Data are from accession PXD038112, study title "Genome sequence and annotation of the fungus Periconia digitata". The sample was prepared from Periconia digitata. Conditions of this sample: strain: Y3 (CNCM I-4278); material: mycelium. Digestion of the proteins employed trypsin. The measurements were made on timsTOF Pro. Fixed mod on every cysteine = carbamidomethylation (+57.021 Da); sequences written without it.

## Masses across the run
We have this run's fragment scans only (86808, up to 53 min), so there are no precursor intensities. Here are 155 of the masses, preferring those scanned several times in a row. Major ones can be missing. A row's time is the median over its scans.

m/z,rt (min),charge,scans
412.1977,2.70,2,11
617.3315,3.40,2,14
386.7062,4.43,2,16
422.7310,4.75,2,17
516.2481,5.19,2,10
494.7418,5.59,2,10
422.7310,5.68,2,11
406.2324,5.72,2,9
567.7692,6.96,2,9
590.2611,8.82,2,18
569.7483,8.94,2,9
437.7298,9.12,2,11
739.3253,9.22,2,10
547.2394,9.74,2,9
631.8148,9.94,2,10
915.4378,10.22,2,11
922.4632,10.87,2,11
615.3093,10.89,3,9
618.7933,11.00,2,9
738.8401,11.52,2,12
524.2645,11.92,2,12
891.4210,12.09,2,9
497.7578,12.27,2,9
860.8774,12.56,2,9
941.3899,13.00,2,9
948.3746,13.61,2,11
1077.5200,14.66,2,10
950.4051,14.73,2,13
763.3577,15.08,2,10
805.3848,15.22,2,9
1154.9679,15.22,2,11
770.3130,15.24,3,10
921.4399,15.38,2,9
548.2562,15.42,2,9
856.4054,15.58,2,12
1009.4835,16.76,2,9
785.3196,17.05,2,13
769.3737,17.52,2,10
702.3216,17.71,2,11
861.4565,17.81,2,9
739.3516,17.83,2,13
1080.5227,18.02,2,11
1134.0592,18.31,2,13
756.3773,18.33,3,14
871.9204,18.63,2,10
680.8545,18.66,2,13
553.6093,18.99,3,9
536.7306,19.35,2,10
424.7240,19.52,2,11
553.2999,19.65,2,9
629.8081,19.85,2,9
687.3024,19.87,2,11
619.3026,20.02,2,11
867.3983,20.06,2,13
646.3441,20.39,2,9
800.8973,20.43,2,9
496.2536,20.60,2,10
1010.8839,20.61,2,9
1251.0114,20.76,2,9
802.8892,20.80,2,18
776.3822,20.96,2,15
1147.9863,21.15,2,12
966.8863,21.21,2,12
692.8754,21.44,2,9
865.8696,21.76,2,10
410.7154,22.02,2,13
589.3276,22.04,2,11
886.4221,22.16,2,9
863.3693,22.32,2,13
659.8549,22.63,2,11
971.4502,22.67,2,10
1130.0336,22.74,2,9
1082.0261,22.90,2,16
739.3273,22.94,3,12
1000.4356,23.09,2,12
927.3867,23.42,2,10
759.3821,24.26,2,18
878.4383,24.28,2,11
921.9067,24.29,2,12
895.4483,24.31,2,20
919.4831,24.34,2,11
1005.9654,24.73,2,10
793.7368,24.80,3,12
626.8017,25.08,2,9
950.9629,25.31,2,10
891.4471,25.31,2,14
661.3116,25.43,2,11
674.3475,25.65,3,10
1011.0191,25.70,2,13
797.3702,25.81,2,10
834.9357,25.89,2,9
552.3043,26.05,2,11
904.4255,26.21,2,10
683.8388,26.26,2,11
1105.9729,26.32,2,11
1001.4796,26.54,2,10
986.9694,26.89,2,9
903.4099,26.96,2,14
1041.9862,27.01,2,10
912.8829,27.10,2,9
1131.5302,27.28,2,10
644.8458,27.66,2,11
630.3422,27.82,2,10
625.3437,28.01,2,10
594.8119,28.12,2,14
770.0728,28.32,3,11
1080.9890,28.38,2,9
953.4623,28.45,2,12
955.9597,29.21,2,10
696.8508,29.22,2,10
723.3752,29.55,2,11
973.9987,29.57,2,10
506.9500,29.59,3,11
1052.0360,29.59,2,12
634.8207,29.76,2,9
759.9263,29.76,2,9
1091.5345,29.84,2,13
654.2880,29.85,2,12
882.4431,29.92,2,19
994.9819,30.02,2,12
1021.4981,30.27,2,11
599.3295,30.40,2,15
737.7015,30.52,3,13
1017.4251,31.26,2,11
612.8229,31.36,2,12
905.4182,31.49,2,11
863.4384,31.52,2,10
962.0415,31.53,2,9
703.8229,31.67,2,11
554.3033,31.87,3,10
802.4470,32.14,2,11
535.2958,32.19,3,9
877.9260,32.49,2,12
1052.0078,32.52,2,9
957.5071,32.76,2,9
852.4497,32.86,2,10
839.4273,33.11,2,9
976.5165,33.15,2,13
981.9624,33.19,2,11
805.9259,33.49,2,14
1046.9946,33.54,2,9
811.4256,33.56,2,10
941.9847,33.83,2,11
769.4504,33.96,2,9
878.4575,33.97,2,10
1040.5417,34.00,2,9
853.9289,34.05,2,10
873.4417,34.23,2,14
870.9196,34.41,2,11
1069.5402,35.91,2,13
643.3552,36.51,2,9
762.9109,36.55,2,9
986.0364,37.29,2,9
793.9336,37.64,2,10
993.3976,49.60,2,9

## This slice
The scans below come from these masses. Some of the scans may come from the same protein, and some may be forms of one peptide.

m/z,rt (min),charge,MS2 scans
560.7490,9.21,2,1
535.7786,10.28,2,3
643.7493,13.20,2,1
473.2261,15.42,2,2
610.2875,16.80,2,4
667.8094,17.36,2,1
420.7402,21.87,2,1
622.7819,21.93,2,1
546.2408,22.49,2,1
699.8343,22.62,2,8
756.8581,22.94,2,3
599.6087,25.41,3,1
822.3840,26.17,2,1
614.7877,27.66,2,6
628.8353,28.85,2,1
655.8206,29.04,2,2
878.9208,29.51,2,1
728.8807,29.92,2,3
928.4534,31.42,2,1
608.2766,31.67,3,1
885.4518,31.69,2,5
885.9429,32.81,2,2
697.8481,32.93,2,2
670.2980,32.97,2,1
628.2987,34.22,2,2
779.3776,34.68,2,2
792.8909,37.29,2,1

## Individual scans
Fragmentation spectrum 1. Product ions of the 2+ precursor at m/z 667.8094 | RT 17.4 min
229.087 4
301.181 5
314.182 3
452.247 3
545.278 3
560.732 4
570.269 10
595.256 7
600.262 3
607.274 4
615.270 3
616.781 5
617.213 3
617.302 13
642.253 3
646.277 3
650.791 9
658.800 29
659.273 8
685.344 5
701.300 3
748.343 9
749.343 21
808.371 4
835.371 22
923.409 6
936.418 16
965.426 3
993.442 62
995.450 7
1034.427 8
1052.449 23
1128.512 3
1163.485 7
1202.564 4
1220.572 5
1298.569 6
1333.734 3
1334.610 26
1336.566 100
Peak identities:
mz,ion
301.181,y3 +GPK
617.302,y6 +GCV
748.343,y7 +M
835.371,y8 +S
936.418,y9 +T
993.442,y10 +G
1220.572,y13 +GGL
229.087,b3 +NGG
1034.427,b11
1202.564,y13-H2O
658.800,precursor-H2O²⁺
1334.610,precursor
Rank 1: NGGLGTSMGCVGPK [near certain]
Protein: UTP--glucose-1-phosphate uridylyltransferase (PDIGIT_LOCUS7501, A0A9W4UDY4)

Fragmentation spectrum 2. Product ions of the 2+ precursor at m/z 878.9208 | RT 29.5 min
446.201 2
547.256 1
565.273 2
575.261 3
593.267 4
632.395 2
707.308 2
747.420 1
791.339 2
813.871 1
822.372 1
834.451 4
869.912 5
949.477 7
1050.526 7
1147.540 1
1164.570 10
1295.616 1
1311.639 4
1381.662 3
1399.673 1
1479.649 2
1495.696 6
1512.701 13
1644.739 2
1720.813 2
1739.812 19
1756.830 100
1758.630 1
Peak identities:
mz,ion
632.395,y6
747.420,y7 +D
834.451,y8 +S
949.477,y9 +D
1050.526,y10 +T
1164.570,y11 +N
1311.639,y12 +F
1512.701,y14 +NS
822.372,y15²⁺ +M
446.201,b4
593.267,b5 +F
707.308,b6 +N
1147.540,y11-NH3
1381.662,y13-NH3
1495.696,y14-NH3
813.871,y15-NH3²⁺
575.261,b5-H2O
791.339,b7-NH3
1479.649,b14-H2O
565.273,a5
869.912,precursor-H2O²⁺
1756.830,precursor
Rank 1: LMNSFNTDSDTASIIK [near certain]
Protein: UTP--glucose-1-phosphate uridylyltransferase (PDIGIT_LOCUS7501, A0A9W4UDY4)

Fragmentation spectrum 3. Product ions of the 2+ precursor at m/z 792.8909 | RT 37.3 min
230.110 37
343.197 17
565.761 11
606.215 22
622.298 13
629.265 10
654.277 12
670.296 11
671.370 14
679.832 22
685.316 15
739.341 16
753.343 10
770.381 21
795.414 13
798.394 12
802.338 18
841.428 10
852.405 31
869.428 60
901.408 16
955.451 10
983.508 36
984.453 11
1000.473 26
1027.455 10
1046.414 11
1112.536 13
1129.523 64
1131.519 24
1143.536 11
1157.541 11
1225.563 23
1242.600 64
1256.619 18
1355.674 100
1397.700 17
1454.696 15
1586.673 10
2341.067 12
Peak identities:
mz,ion
230.110,y2 +PN
343.197,y3 +I
685.316,b6
798.394,b7 +L
869.428,b8 +A
1000.473,b9 +M
1129.523,b10 +E
1242.600,b11 +I
1355.674,b12 +I
770.381,y7-NH3
852.405,b8-NH3
1225.563,b11-NH3
Rank 1: VVENNELAMEIIPN [near certain]
Protein: UTP--glucose-1-phosphate uridylyltransferase (PDIGIT_LOCUS7501, A0A9W4UDY4)

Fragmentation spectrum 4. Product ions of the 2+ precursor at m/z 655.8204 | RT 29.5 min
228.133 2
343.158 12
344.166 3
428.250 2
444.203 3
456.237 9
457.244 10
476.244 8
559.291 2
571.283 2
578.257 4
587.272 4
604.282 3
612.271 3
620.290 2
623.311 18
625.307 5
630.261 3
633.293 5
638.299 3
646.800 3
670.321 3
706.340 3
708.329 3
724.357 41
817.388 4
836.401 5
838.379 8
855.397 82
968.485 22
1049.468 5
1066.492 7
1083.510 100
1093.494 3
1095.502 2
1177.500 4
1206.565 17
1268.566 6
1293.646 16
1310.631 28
Peak identities:
mz,ion
476.244,y4
623.311,y5 +F
724.357,y6 +T
855.397,y7 +M
968.485,y8 +I
1083.510,y9 +D
228.133,b2 +NI
343.158,b3 +D
706.340,y6-H2O
838.379,y7-NH3
670.321,b6-H2O
817.388,b7-H2O
1310.631,precursor
Rank 1: NIDIMTFNQSK [near certain]
Protein: UTP--glucose-1-phosphate uridylyltransferase (PDIGIT_LOCUS7501, A0A9W4UDY4)

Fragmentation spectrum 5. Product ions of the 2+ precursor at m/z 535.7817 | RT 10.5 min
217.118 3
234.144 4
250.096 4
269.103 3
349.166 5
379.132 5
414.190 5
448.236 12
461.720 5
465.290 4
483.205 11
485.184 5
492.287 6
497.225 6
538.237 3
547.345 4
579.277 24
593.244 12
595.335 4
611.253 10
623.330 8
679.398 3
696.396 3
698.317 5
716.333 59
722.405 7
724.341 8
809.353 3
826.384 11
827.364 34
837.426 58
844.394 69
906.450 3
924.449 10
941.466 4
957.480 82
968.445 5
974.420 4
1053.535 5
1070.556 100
Peak identities:
mz,ion
234.144,y2 +SK
349.166,y3 +D
448.236,y4 +V
579.277,y5 +M
716.333,y6 +H
844.394,y7 +Q
957.480,y8 +L
492.287,b4
623.330,b5 +M
722.405,b6 +V
837.426,b7 +D
924.449,b8 +S
217.118,y2-NH3
698.317,y6-H2O
826.384,y7-H2O
827.364,y7-NH3
414.190,y7-NH3²⁺
906.450,b8-H2O
595.335,a5
1070.556,precursor
269.103,int(HM)
Rank 1: ILQHMVDSK [near certain]
Protein: UTP--glucose-1-phosphate uridylyltransferase (PDIGIT_LOCUS7501, A0A9W4UDY4)

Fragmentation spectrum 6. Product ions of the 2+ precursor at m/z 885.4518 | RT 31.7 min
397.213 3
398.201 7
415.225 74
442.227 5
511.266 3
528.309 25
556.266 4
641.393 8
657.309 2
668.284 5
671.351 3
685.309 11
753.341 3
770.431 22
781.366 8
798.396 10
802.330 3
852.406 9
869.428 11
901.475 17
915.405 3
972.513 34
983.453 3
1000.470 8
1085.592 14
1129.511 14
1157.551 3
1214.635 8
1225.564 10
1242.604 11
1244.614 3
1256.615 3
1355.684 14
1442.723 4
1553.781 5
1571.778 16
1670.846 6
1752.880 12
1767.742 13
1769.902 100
Relative to scan 3, this peptide measures about 185.12 Da heavier. Recurring here: that scan's b6, b7, b8, b9, b10, b11 and b12. Shifted by that mass: scan 3's y2 to 415.225 (y4 here), y3 to 528.309 (y5 here).
Peak identities:
mz,ion
415.225,y4
528.309,y5 +I
641.393,y6 +I
770.431,y7 +E
901.475,y8 +M
972.513,y9 +A
1085.592,y10 +L
1214.635,y11 +E
1442.723,y13 +NN
1571.778,y14 +E
1670.846,y15 +V
442.227,b4
556.266,b5 +N
685.309,b6 +E
798.396,b7 +L
869.428,b8 +A
1000.470,b9 +M
1129.511,b10 +E
1242.604,b11 +I
1355.684,b12 +I
398.201,y4-NH3
668.284,b6-NH3
781.366,b7-NH3
852.406,b8-NH3
983.453,b9-NH3
1225.564,b11-NH3
1769.902,precursor
Rank 1: VVENNELAMEIIPNGK [near certain]
Protein: UTP--glucose-1-phosphate uridylyltransferase (PDIGIT_LOCUS7501, A0A9W4UDY4)

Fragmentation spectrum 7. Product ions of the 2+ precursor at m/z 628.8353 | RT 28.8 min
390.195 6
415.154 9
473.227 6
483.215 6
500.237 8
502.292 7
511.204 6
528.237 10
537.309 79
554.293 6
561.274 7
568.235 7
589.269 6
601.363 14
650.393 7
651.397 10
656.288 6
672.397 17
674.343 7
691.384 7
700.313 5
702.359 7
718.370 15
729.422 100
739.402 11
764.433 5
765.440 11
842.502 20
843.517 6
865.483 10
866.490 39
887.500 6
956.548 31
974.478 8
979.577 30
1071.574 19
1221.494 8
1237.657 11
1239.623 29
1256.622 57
Peak identities:
mz,ion
502.292,y4
601.363,y5 +V
672.397,y6 +A
729.422,y7 +G
842.502,y8 +L
956.548,y9 +N
1071.574,y10 +D
415.154,b4
528.237,b5 +L
656.288,b7 +GA
511.204,b5-NH3
568.235,b6-NH3
Rank 1: NADNLGAVVDLR [near certain]
Protein: UTP--glucose-1-phosphate uridylyltransferase (PDIGIT_LOCUS7501, A0A9W4UDY4)

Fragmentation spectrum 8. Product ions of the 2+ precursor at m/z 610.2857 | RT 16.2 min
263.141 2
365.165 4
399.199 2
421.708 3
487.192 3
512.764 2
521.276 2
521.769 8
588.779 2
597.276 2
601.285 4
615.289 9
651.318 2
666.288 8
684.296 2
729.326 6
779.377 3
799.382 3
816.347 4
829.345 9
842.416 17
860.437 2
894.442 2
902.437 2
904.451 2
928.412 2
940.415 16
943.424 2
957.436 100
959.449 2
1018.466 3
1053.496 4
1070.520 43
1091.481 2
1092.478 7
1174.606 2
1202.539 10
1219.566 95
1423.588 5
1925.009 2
Peak identities:
mz,ion
263.141,y2 +IM
799.382,y7
928.412,y8 +E
1091.481,y9 +Y
615.289,b5
729.326,b6 +N
365.165,b6²⁺
842.416,b7 +I
421.708,b7²⁺
957.436,b8 +D
1070.520,b9 +I
597.276,b5-H2O
940.415,b8-NH3
1053.496,b9-NH3
601.285,precursor-H2O²⁺
1219.566,precursor
487.192,int(YEGH)
Rank 1: KYEGHNIDIM [near certain]
Protein: UTP--glucose-1-phosphate uridylyltransferase (PDIGIT_LOCUS7501, A0A9W4UDY4)

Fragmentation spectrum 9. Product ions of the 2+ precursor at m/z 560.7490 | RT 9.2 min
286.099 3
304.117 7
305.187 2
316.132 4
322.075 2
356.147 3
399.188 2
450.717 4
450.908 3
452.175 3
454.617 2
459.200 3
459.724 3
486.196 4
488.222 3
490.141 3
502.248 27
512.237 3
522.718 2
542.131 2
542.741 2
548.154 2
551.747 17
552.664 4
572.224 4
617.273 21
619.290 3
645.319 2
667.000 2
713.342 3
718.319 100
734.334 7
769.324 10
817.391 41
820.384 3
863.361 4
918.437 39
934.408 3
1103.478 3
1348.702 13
Peak identities:
mz,ion
502.248,y4
617.273,y5 +D
718.319,y6 +T
817.391,y7 +V
918.437,y8 +T
459.724,y8²⁺
304.117,b3 +SDT
450.717,y8-H2O²⁺
286.099,b3-H2O
551.747,precursor-H2O²⁺
Rank 1: SDTVTDPEEK [near certain]
Protein: UTP--glucose-1-phosphate uridylyltransferase (PDIGIT_LOCUS7501, A0A9W4UDY4)

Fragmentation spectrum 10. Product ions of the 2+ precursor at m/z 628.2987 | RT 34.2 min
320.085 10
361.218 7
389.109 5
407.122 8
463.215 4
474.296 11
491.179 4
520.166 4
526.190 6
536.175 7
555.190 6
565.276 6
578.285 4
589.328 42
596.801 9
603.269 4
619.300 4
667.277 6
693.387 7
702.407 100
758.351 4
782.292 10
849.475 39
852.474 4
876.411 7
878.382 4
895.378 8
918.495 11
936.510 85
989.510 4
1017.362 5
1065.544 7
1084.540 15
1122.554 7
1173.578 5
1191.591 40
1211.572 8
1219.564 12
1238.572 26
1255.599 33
Peak identities:
mz,ion
361.218,y3 +SVR
474.296,y4 +L
589.328,y5 +D
702.407,y6 +L
849.475,y7 +F
936.510,y8 +S
320.085,b3 +DGM[Oxidation]
407.122,b4 +S
667.277,b6 +FL
782.292,b7 +D
895.378,b8 +L
918.495,y8-H2O
1065.544,y9-H2O
1122.554,y10-H2O
389.109,b4-H2O
536.175,b5-H2O
603.269,b6-CH4SO
619.300,precursor-H2O²⁺
463.215,int(SFLD)
Rank 1: DGM[Oxidation]SFLDLSVR [near certain]
Protein: UTP--glucose-1-phosphate uridylyltransferase (PDIGIT_LOCUS7501, A0A9W4UDY4)

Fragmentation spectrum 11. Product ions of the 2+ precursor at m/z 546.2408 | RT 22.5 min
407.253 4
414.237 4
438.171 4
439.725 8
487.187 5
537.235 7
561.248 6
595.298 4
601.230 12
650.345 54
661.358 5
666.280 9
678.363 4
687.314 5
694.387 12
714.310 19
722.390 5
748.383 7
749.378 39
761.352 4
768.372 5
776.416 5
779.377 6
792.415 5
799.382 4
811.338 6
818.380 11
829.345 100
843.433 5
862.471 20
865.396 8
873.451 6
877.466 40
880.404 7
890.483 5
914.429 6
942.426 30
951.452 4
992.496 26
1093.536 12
Compared with scan 8, the neutral mass is about 128.09 Da lighter. The peaks in common include scan 8's y7. Shifted by that mass: that scan's b5 to 487.187 (b4 here), b6 to 601.230 (b5 here), b7 to 714.310 (b6 here), b8 to 829.345 (b7 here), b9 to 942.426 (b8 here).
Peak identities:
mz,ion
799.382,y7
487.187,b4
601.230,b5 +N
714.310,b6 +I
829.345,b7 +D
942.426,b8 +I
811.338,b7-H2O
914.429,a8
537.235,precursor-H2O²⁺
438.171,int(EGHN)
Rank 1: YEGHNIDIM [near certain]
Protein: UTP--glucose-1-phosphate uridylyltransferase (PDIGIT_LOCUS7501, A0A9W4UDY4)

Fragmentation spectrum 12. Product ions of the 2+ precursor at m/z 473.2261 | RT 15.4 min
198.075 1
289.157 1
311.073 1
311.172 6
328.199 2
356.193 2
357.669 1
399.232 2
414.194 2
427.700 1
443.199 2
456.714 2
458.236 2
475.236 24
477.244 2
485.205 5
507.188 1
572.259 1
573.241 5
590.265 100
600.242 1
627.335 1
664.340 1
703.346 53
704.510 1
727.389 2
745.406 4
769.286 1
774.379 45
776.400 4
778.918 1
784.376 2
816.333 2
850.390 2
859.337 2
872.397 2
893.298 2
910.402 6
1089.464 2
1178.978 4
Peak identities:
mz,ion
289.157,y2 +NR
475.236,y3 +W
590.265,y4 +D
703.346,y5 +I
774.379,y6 +A
356.193,b4
572.259,y4-H2O
573.241,y4-NH3
414.194,int(NAID)
Rank 1: GNAIDWNR [near certain]
Protein: UTP--glucose-1-phosphate uridylyltransferase (PDIGIT_LOCUS7501, A0A9W4UDY4)

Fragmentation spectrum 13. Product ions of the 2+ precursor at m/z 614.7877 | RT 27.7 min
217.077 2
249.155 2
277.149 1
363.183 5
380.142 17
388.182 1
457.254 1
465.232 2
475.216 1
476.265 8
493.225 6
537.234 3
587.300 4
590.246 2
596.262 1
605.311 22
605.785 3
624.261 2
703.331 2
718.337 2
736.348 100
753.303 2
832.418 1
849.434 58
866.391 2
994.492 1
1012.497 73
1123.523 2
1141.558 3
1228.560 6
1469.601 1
Peak identities:
mz,ion
363.183,y3 +TDK
476.265,y4 +L
605.311,y5 +E
736.348,y6 +M
849.434,y7 +I
1012.497,y8 +Y
1141.558,y9 +E
217.077,b2 +SE
380.142,b3 +Y
493.225,b4 +I
624.261,b5 +M
753.303,b6 +E
866.391,b7 +L
587.300,y5-H2O
718.337,y6-H2O
832.418,y7-NH3
994.492,y8-H2O
1123.523,y9-H2O
475.216,b4-H2O
465.232,a4
605.785,precursor-H2O²⁺
1228.560,precursor
537.234,int(EYIM)
Rank 1: SEYIMELTDK [near certain]
Protein: UTP--glucose-1-phosphate uridylyltransferase (PDIGIT_LOCUS7501, A0A9W4UDY4)

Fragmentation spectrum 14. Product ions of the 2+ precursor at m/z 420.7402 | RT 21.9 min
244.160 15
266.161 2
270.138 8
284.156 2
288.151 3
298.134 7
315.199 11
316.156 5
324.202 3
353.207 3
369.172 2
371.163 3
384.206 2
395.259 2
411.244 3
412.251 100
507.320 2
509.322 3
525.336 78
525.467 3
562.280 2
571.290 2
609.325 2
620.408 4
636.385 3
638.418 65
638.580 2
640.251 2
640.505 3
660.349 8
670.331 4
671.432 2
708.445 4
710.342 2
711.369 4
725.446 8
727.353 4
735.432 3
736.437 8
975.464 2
Peak identities:
mz,ion
244.160,y2 +PK
315.199,y3 +A
412.251,y4 +P
525.336,y5 +L
638.418,y6 +L
725.446,y7 +S
298.134,b3-H2O
288.151,a3
395.259,int(LLPA)
Rank 1: DSLLPAPK [near certain]
Protein: UTP--glucose-1-phosphate uridylyltransferase (PDIGIT_LOCUS7501, A0A9W4UDY4)

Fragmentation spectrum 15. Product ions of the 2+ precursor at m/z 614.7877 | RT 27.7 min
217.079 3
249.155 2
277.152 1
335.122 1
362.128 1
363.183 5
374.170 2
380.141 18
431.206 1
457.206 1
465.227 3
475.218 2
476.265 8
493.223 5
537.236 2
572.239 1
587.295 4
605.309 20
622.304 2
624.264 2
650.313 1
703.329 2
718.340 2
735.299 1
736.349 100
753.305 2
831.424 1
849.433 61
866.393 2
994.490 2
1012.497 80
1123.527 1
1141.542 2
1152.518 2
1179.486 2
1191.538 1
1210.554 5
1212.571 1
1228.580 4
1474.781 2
Same precursor as scan 13 and at about the same time. Recurring here: scan 13's b7, y3, y4, y5, y6, y7, y8 and y9.
Peak identities:
mz,ion
363.183,y3 +TDK
476.265,y4 +L
605.309,y5 +E
736.349,y6 +M
849.433,y7 +I
1012.497,y8 +Y
1141.542,y9 +E
217.079,b2 +SE
380.141,b3 +Y
493.223,b4 +I
624.264,b5 +M
753.305,b6 +E
866.393,b7 +L
587.295,y5-H2O
718.340,y6-H2O
831.424,y7-H2O
994.490,y8-H2O
1123.527,y9-H2O
362.128,b3-H2O
475.218,b4-H2O
735.299,b6-H2O
465.227,a4
249.155,int(YI-CO)
277.152,int(YI)
374.170,int(IME)
537.236,int(EYIM)
Rank 1: SEYIMELTDK [near certain]
Protein: UTP--glucose-1-phosphate uridylyltransferase (PDIGIT_LOCUS7501, A0A9W4UDY4)

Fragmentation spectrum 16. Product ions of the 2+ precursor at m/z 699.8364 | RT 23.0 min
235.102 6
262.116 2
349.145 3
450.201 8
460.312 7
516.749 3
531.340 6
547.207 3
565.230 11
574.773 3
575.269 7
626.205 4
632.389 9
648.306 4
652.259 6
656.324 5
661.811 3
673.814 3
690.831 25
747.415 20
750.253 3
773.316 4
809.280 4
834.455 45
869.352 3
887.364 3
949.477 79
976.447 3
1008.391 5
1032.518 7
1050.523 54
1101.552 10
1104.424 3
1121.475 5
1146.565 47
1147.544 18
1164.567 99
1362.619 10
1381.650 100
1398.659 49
Compared with scan 2, the neutral mass is about 358.17 Da lighter. Recurring here: scan 2's y6, y7, y8, y9, y10 and y11. Shifted by that mass: that scan's b5 to 235.102 (b2 here), b6 to 349.145 (b3 here).
Peak identities:
mz,ion
460.312,y4
531.340,y5 +A
632.389,y6 +T
747.415,y7 +D
834.455,y8 +S
949.477,y9 +D
1050.523,y10 +T
1164.567,y11 +N
656.324,y12²⁺ +F
235.102,b2 +SF
349.145,b3 +N
450.201,b4 +T
565.230,b5 +D
652.259,b6 +S
1032.518,y10-H2O
1146.565,y11-H2O
1147.544,y11-NH3
547.207,b5-H2O
750.253,b7-NH3
1008.391,b10-H2O
1121.475,b11-H2O
690.831,precursor-H2O²⁺
1398.659,precursor
262.116,int(FN)
Rank 1: SFNTDSDTASIIK [near certain]
Protein: UTP--glucose-1-phosphate uridylyltransferase (PDIGIT_LOCUS7501, A0A9W4UDY4)

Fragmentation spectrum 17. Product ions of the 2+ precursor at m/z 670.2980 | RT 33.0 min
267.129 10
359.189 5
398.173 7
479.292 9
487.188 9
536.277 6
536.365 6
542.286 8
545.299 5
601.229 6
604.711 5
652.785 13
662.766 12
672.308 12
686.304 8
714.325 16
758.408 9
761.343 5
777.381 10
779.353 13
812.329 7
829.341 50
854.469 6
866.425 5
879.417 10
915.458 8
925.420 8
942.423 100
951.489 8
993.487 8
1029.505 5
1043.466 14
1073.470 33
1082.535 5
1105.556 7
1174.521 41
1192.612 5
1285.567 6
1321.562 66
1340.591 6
Against scan 11, this peptide measures about 248.11 Da heavier. The peaks in common include that scan's b4, b5, b6, b7 and b8.
Peak identities:
mz,ion
267.129,y2 +TF
398.173,y3 +M
487.188,b4
601.229,b5 +N
714.325,b6 +I
829.341,b7 +D
942.423,b8 +I
1073.470,b9 +M
1174.521,b10 +T
812.329,b7-NH3
925.420,b8-NH3
Rank 1: YEGHNIDIMTF [near certain]
Protein: UTP--glucose-1-phosphate uridylyltransferase (PDIGIT_LOCUS7501, A0A9W4UDY4)

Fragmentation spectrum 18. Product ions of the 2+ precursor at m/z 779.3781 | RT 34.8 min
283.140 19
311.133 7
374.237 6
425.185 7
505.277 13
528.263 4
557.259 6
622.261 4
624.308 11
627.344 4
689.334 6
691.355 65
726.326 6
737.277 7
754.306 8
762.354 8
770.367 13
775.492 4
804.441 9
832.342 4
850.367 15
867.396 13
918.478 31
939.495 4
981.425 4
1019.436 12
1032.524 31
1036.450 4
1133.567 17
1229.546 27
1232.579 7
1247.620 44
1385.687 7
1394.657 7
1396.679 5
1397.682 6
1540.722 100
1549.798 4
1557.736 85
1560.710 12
Peak identities:
mz,ion
374.237,y3 +NLK
505.277,y4 +M
691.355,y5 +W
804.441,y6 +I
918.478,y7 +N
1032.524,y8 +N
1133.567,y9 +T
1247.620,y10 +N
624.308,y10²⁺
1394.657,y11 +F
311.133,b2 +YF
425.185,b3 +N
754.306,b6 +TNN
867.396,b7 +I
689.334,y11-NH3²⁺
622.261,b5-H2O
737.277,b6-NH3
850.367,b7-NH3
1036.450,b8-NH3
283.140,a2
770.367,precursor-H2O²⁺
1557.736,precursor
Rank 1: YFNTNNIWMNLK [near certain]
Protein: UTP--glucose-1-phosphate uridylyltransferase (PDIGIT_LOCUS7501, A0A9W4UDY4)

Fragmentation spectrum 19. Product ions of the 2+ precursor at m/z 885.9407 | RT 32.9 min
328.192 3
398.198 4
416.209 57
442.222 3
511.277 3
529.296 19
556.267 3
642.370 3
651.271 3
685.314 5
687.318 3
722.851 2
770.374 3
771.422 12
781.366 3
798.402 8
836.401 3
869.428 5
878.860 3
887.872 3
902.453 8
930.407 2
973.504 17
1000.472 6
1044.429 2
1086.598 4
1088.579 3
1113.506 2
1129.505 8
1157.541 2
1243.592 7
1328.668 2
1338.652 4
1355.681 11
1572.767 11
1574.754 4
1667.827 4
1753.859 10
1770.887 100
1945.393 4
Relative to scan 6, this peptide measures about 0.98 Da heavier. Recurring here: scan 6's b4, b5, b6, b7, b8, b9, b10 and b12. Shifted by that mass: that scan's y4 to 416.209, y5 to 529.296, y6 to 642.370, y7 to 771.422, y8 to 902.453.
Peak identities:
mz,ion
416.209,y4
529.296,y5 +I
642.370,y6 +I
771.422,y7 +E
902.453,y8 +M
973.504,y9 +A
1086.598,y10 +L
1572.767,y14
836.401,y15²⁺ +V
328.192,b3 +VVE
442.222,b4 +N
556.267,b5 +N
685.314,b6 +E
798.402,b7 +L
869.428,b8 +A
1000.472,b9 +M
1129.505,b10 +E
1355.681,b12 +II
781.366,b7-NH3
1338.652,b12-NH3
1770.887,precursor
Rank 1: VVENNELAMEIIPN[Deamidated]GK [very likely]
Protein: UTP--glucose-1-phosphate uridylyltransferase (PDIGIT_LOCUS7501, A0A9W4UDY4)

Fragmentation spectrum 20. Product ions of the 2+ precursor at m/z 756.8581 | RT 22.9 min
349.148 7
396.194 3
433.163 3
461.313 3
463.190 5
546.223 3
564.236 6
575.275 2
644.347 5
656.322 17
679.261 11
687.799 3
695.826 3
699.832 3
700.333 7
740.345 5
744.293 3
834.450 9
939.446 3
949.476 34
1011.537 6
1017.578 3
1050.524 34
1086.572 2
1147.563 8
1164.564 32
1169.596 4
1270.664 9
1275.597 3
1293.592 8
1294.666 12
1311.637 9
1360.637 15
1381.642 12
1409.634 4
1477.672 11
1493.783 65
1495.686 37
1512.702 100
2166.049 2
Relative to scan 16, this peptide measures about 114.04 Da heavier. Shared peaks include that scan's y8, y9, y10, y11 and y12²⁺. Shifted by that mass: scan 16's b2 to 349.148 (b3 here), b3 to 463.190 (b4 here), b4 to 564.236 (b5 here), b5 to 679.261 (b6 here).
Peak identities:
mz,ion
834.450,y8
949.476,y9 +D
1050.524,y10 +T
1164.564,y11 +N
1311.637,y12 +F
656.322,y12²⁺
699.832,y13²⁺ +S
349.148,b3 +NSF
463.190,b4 +N
564.236,b5 +T
679.261,b6 +D
1381.642,y13-NH3
546.223,b5-H2O
1512.702,precursor
Rank 1: NSFNTDSDTASIIK [very likely]
Protein: UTP--glucose-1-phosphate uridylyltransferase (PDIGIT_LOCUS7501, A0A9W4UDY4)

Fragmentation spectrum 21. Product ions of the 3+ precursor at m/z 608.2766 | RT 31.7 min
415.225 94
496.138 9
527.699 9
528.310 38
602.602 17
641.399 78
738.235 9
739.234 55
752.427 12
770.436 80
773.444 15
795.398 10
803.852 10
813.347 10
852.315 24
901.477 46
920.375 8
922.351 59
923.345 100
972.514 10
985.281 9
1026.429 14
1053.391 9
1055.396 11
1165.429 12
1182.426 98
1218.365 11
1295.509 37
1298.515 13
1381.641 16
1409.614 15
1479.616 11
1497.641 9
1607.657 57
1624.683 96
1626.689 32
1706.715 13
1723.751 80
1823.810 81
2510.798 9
Relative to scan 6, this peptide measures about 52.92 Da heavier. Shared peaks include that scan's y4, y5, y6, y7, y8 and y9. Moved by the same mass: scan 6's b6 to 738.235, b8 to 922.351, b9 to 1053.391, b10 to 1182.426, b11 to 1295.509.
Peak identities:
mz,ion
415.225,y4
528.310,y5 +I
641.399,y6 +I
770.436,y7 +E
901.477,y8 +M
972.514,y9 +A
1624.683,y14
1723.751,y15 +V
738.235,b6
922.351,b8 +LA
1053.391,b9 +M
1182.426,b10 +E
1295.509,b11 +I
752.427,y7-H2O
1607.657,y14-NH3
803.852,y14-H2O²⁺
1706.715,y15-NH3
602.602,precursor-NH3³⁺
Rank 1: VVENNELAMEIIPNGK with an iron(III) ion in place of three protons (+52.911 Da); the site is not settled [very likely]
Protein: UTP--glucose-1-phosphate uridylyltransferase (PDIGIT_LOCUS7501, A0A9W4UDY4)

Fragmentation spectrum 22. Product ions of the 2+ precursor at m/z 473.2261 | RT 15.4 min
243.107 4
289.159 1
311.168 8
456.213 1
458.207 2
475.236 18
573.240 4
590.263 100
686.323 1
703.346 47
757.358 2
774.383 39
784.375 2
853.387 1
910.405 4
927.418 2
Same precursor as scan 12 and at about the same time. Recurring here: that scan's y2, y3, y4, y5 and y6.
Peak identities:
mz,ion
289.159,y2 +NR
475.236,y3 +W
590.263,y4 +D
703.346,y5 +I
774.383,y6 +A
243.107,b3 +GNA
458.207,y3-NH3
573.240,y4-NH3
686.323,y5-NH3
757.358,y6-NH3
Rank 1: GNAIDWNR [near certain]
Protein: UTP--glucose-1-phosphate uridylyltransferase (PDIGIT_LOCUS7501, A0A9W4UDY4)

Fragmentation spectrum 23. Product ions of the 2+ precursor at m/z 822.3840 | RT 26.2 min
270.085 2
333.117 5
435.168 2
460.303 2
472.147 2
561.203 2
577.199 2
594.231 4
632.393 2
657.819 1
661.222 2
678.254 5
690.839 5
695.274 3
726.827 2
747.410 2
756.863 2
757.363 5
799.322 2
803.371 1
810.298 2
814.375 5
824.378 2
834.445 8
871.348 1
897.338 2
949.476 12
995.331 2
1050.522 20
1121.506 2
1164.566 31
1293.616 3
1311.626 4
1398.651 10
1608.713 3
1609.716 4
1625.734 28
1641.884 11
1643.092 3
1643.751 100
Relative to scan 2, this peptide measures about 113.07 Da lighter. Shared peaks include that scan's y6, y7, y8, y9, y10, y11 and y12. Moved by the same mass: that scan's b6 to 594.231 (b5 here).
Peak identities:
mz,ion
460.303,y4
632.393,y6 +TA
747.410,y7 +D
834.445,y8 +S
949.476,y9 +D
1050.522,y10 +T
1164.566,y11 +N
1311.626,y12 +F
1398.651,y13 +S
756.863,y14²⁺ +N
333.117,b3 +MNS
594.231,b5 +FN
695.274,b6 +T
810.298,b7 +D
897.338,b8 +S
1293.616,y12-H2O
690.839,y13-H2O²⁺
577.199,b5-NH3
678.254,b6-NH3
995.331,b9-NH3
1643.751,precursor
Rank 1: MNSFNTDSDTASIIK [near certain]
Protein: UTP--glucose-1-phosphate uridylyltransferase (PDIGIT_LOCUS7501, A0A9W4UDY4)

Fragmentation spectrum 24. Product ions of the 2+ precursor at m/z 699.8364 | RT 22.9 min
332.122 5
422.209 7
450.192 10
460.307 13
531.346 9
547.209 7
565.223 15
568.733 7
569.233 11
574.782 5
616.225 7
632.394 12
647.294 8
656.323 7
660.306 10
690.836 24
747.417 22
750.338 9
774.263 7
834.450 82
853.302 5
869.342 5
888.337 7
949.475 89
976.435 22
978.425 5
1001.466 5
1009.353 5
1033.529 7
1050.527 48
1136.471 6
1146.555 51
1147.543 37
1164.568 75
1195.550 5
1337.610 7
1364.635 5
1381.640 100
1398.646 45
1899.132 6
Same precursor as scan 16 and at about the same time. The peaks in common include scan 16's y5, y6, y7, y8, y9, y10, y11 and y12²⁺.
Peak identities:
mz,ion
460.307,y4
531.346,y5 +A
632.394,y6 +T
747.417,y7 +D
834.450,y8 +S
949.475,y9 +D
1050.527,y10 +T
1164.568,y11 +N
656.323,y12²⁺ +F
450.192,b4
565.223,b5 +D
1146.555,y11-H2O
1147.543,y11-NH3
332.122,b3-NH3
547.209,b5-H2O
1009.353,b10-NH3
690.836,precursor-H2O²⁺
Rank 1: SFNTDSDTASIIK [near certain]
Protein: UTP--glucose-1-phosphate uridylyltransferase (PDIGIT_LOCUS7501, A0A9W4UDY4)

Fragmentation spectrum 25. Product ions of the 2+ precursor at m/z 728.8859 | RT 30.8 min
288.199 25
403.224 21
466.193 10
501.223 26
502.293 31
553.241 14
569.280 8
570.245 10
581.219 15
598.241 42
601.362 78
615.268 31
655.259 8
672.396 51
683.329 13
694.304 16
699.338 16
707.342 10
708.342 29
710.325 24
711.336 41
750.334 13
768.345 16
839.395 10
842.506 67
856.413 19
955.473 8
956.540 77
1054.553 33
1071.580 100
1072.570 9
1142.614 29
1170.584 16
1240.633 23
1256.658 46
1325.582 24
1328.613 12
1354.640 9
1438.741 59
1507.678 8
Relative to scan 7, this peptide measures about 200.10 Da heavier. The peaks in common include that scan's y4, y5, y6, y8, y9 and y10. Shifted by that mass: that scan's b4 to 615.268 (b6 here).
Peak identities:
mz,ion
288.199,y2 +LR
403.224,y3 +D
502.293,y4 +V
601.362,y5 +V
672.396,y6 +A
842.506,y8 +LG
956.540,y9 +N
1071.580,y10 +D
1142.614,y11 +A
1256.658,y12 +N
501.223,b5
615.268,b6 +N
856.413,b9 +LGA
955.473,b10 +V
1054.553,b11 +V
598.241,b6-NH3
711.336,b7-NH3
768.345,b8-NH3
839.395,b9-NH3
Rank 1: LSNADNLGAVVDLR [very likely]
Protein: UTP--glucose-1-phosphate uridylyltransferase (PDIGIT_LOCUS7501, A0A9W4UDY4)

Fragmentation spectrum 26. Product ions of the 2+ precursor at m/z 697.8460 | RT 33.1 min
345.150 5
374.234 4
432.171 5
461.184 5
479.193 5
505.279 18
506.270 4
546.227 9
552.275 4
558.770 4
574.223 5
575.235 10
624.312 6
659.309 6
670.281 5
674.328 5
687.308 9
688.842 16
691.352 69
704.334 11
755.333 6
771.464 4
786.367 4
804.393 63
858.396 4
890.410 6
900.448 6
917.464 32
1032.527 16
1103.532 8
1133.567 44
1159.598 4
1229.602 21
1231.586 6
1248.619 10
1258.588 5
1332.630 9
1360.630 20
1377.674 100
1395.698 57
Compared with scan 18, this peptide measures about 163.06 Da lighter. Shared peaks include scan 18's y3, y4, y5, y8, y9 and y10²⁺. Moved by the same mass: scan 18's b7 to 704.334 (b6 here).
Peak identities:
mz,ion
374.234,y3 +NLK
505.279,y4 +M
691.352,y5 +W
1032.527,y8 +NNI
1133.567,y9 +T
624.312,y10²⁺ +N
704.334,b6
890.410,b7 +W
674.328,y5-NH3
558.770,y9-NH3²⁺
1229.602,y10-H2O
345.150,b3-H2O
574.223,b5-NH3
687.308,b6-NH3
688.842,precursor-H2O²⁺
432.171,int(WMN)
Rank 1: FNTNNIWMNLK [near certain]
Protein: UTP--glucose-1-phosphate uridylyltransferase (PDIGIT_LOCUS7501, A0A9W4UDY4)

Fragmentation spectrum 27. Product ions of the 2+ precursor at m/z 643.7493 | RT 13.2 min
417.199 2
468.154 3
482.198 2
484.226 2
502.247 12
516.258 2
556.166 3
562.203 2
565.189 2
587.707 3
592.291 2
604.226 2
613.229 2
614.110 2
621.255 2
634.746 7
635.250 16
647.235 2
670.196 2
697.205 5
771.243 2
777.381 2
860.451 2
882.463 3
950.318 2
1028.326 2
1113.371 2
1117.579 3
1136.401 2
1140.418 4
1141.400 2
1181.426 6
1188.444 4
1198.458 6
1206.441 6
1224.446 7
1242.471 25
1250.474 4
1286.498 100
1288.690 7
Peak identities:
mz,ion
502.247,y4
670.196,y5 +D[Cation:Fe]
771.243,y6 +T
417.199,b4
516.258,b5 +V
634.746,precursor-H2O²⁺
635.250,precursor-NH3²⁺
1286.498,precursor
Rank 1: LSDTVTDPEEK with an iron(III) ion in place of three protons (+52.911 Da) (unlocalised) [toss-up]
Protein: UTP--glucose-1-phosphate uridylyltransferase (PDIGIT_LOCUS7501, A0A9W4UDY4), if the peptide is right

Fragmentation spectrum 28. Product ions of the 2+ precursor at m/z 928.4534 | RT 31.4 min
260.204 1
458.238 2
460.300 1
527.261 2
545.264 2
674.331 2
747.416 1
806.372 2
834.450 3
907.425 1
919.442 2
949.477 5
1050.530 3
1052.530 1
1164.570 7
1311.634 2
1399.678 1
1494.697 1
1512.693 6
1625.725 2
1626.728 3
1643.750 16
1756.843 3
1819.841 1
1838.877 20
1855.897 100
Against scan 2, this peptide measures about 99.07 Da heavier. Shared peaks include scan 2's y7, y8, y9, y10, y11, y12 and y14. Shifted by that mass: that scan's b4 to 545.264 (b5 here), b6 to 806.372 (b7 here).
Peak identities:
mz,ion
747.416,y7
834.450,y8 +S
949.477,y9 +D
1050.530,y10 +T
1164.570,y11 +N
1311.634,y12 +F
1512.693,y14 +NS
1643.750,y15 +M
1756.843,y16 +L
458.238,b4
545.264,b5 +S
806.372,b7 +FN
907.425,b8 +T
1494.697,y14-H2O
1625.725,y15-H2O
1626.728,y15-NH3
527.261,b5-H2O
674.331,b6-H2O
919.442,precursor-H2O²⁺
1855.897,precursor
Rank 1: VLMNSFNTDSDTASIIK [near certain]
Protein: UTP--glucose-1-phosphate uridylyltransferase (PDIGIT_LOCUS7501, A0A9W4UDY4)

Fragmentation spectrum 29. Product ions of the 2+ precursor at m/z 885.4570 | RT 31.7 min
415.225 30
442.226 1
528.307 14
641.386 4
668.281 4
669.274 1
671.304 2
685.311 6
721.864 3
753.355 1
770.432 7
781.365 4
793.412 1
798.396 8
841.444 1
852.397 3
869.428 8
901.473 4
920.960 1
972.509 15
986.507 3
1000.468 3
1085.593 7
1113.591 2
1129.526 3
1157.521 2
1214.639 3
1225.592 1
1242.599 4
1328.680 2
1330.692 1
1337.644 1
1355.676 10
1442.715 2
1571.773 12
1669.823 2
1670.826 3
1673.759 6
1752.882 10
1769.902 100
Same precursor as scan 6 and at about the same time. Recurring here: scan 6's y7, y8, y9, y10, y11, y13, y14 and y15.
Peak identities:
mz,ion
415.225,y4
528.307,y5 +I
641.386,y6 +I
770.432,y7 +E
901.473,y8 +M
972.509,y9 +A
1085.593,y10 +L
1214.639,y11 +E
1328.680,y12 +N
1442.715,y13 +N
721.864,y13²⁺
1571.773,y14 +E
1670.826,y15 +V
442.226,b4
685.311,b6 +NE
798.396,b7 +L
869.428,b8 +A
1000.468,b9 +M
1129.526,b10 +E
1242.599,b11 +I
1355.676,b12 +I
668.281,b6-NH3
781.365,b7-NH3
852.397,b8-NH3
1337.644,b12-H2O
1769.902,precursor
Rank 1: VVENNELAMEIIPNGK [near certain]
Protein: UTP--glucose-1-phosphate uridylyltransferase (PDIGIT_LOCUS7501, A0A9W4UDY4)

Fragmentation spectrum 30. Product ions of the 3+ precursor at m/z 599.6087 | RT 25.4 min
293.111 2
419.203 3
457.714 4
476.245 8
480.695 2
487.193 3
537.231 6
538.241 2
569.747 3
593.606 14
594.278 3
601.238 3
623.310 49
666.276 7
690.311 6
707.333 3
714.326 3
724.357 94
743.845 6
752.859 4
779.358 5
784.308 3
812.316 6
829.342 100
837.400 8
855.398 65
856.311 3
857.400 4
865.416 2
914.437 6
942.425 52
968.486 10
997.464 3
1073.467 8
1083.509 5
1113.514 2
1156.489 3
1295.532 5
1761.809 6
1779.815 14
Against scan 17, the neutral mass is about 457.22 Da heavier. Recurring here: that scan's b4, b5, b7, b8 and b9. Shifted by that mass: scan 17's y2 to 724.357 (y6 here), y3 to 855.398 (y7 here).
Peak identities:
mz,ion
476.245,y4
623.310,y5 +F
724.357,y6 +T
855.398,y7 +M
968.486,y8 +I
1083.509,y9 +D
752.859,y13²⁺
293.111,b2 +YE
487.193,b4 +GH
601.238,b5 +N
829.342,b7 +ID
942.425,b8 +I
1073.467,b9 +M
537.231,b9²⁺
707.333,y6-NH3
419.203,y7-H2O²⁺
812.316,b7-NH3
1156.489,b10-H2O
914.437,a8
593.606,precursor-H2O³⁺
Rank 1: YEGHNIDIMTFNQSK [near certain]
Protein: UTP--glucose-1-phosphate uridylyltransferase (PDIGIT_LOCUS7501, A0A9W4UDY4)

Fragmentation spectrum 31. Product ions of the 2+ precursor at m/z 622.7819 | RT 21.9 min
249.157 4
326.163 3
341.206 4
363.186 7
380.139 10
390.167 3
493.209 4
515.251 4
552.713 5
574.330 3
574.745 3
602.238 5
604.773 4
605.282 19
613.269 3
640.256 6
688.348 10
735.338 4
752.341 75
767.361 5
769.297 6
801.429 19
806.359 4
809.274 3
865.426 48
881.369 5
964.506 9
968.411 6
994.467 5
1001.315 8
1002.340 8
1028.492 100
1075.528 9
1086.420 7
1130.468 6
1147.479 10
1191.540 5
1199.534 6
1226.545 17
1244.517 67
Relative to scan 13, the neutral mass is about 15.99 Da heavier. Recurring here: scan 13's b3 and y3. Shifted by that mass: scan 13's b5 to 640.256, b6 to 769.297, y6 to 752.341, y7 to 865.426, y8 to 1028.492.
Peak identities:
mz,ion
363.186,y3 +TDK
752.341,y6 +M[Oxidation]EL
865.426,y7 +I
1028.492,y8 +Y
380.139,b3 +SEY
640.256,b5 +IM[Oxidation]
769.297,b6 +E
688.348,y6-CH4SO
801.429,y7-CH4SO
390.167,int(IM[Oxidation]E)
Rank 1: SEYIM[Oxidation]ELTDK [near certain]
Protein: UTP--glucose-1-phosphate uridylyltransferase (PDIGIT_LOCUS7501, A0A9W4UDY4)

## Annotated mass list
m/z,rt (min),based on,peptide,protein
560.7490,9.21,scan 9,SDTVTDPEEK,UTP--glucose-1-phosphate uridylyltransferase (A0A9W4UDY4)
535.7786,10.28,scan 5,ILQHMVDSK,UTP--glucose-1-phosphate uridylyltransferase (A0A9W4UDY4)
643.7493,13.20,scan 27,LSDTVTDPEEK with an iron(III) ion in place of three protons (+52.911 Da); the site is not settled (only a guess),"UTP--glucose-1-phosphate uridylyltransferase (A0A9W4UDY4), if the peptide is right"
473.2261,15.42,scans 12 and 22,GNAIDWNR,UTP--glucose-1-phosphate uridylyltransferase (A0A9W4UDY4)
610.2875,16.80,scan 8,KYEGHNIDIM,UTP--glucose-1-phosphate uridylyltransferase (A0A9W4UDY4)
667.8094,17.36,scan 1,NGGLGTSMGCVGPK,UTP--glucose-1-phosphate uridylyltransferase (A0A9W4UDY4)
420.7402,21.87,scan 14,DSLLPAPK,UTP--glucose-1-phosphate uridylyltransferase (A0A9W4UDY4)
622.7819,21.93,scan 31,SEYIM[Oxidation]ELTDK,UTP--glucose-1-phosphate uridylyltransferase (A0A9W4UDY4)
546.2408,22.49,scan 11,YEGHNIDIM,UTP--glucose-1-phosphate uridylyltransferase (A0A9W4UDY4)
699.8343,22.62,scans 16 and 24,SFNTDSDTASIIK,UTP--glucose-1-phosphate uridylyltransferase (A0A9W4UDY4)
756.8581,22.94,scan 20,NSFNTDSDTASIIK,UTP--glucose-1-phosphate uridylyltransferase (A0A9W4UDY4)
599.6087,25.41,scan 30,YEGHNIDIMTFNQSK,UTP--glucose-1-phosphate uridylyltransferase (A0A9W4UDY4)
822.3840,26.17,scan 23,MNSFNTDSDTASIIK,UTP--glucose-1-phosphate uridylyltransferase (A0A9W4UDY4)
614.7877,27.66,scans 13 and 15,SEYIMELTDK,UTP--glucose-1-phosphate uridylyltransferase (A0A9W4UDY4)
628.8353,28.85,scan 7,NADNLGAVVDLR,UTP--glucose-1-phosphate uridylyltransferase (A0A9W4UDY4)
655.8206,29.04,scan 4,NIDIMTFNQSK,UTP--glucose-1-phosphate uridylyltransferase (A0A9W4UDY4)
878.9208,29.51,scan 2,LMNSFNTDSDTASIIK,UTP--glucose-1-phosphate uridylyltransferase (A0A9W4UDY4)
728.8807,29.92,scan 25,LSNADNLGAVVDLR,UTP--glucose-1-phosphate uridylyltransferase (A0A9W4UDY4)
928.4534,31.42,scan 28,VLMNSFNTDSDTASIIK,UTP--glucose-1-phosphate uridylyltransferase (A0A9W4UDY4)
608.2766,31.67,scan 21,VVENNELAMEIIPNGK with an iron(III) ion in place of three protons (+52.911 Da); the site is not settled,UTP--glucose-1-phosphate uridylyltransferase (A0A9W4UDY4)
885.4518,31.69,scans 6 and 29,VVENNELAMEIIPNGK,UTP--glucose-1-phosphate uridylyltransferase (A0A9W4UDY4)
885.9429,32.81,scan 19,VVENNELAMEIIPN[Deamidated]GK,UTP--glucose-1-phosphate uridylyltransferase (A0A9W4UDY4)
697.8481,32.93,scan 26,FNTNNIWMNLK,UTP--glucose-1-phosphate uridylyltransferase (A0A9W4UDY4)
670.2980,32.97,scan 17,YEGHNIDIMTF,UTP--glucose-1-phosphate uridylyltransferase (A0A9W4UDY4)
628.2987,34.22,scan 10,DGM[Oxidation]SFLDLSVR,UTP--glucose-1-phosphate uridylyltransferase (A0A9W4UDY4)
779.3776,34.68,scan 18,YFNTNNIWMNLK,UTP--glucose-1-phosphate uridylyltransferase (A0A9W4UDY4)
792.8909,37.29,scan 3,VVENNELAMEIIPN,UTP--glucose-1-phosphate uridylyltransferase (A0A9W4UDY4)

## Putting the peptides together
- Scans 1, 2, 3, 4, 5, 6, 7, 8, 9, 10, 11, 12, 13, 14, 15, 16, 17, 18, 19, 20, 21, 22, 23, 24, 25, 26, 28, 29, 30 and 31: 23 peptides of UTP--glucose-1-phosphate uridylyltransferase (PDIGIT_LOCUS7501, A0A9W4UDY4). These scans cover residues 53-62, 86-93, 126-139, 146-156, 172-204, 211-218, 258-290, 331-342 and 347-362 of its 518 residues. Scan 27 may belong here too.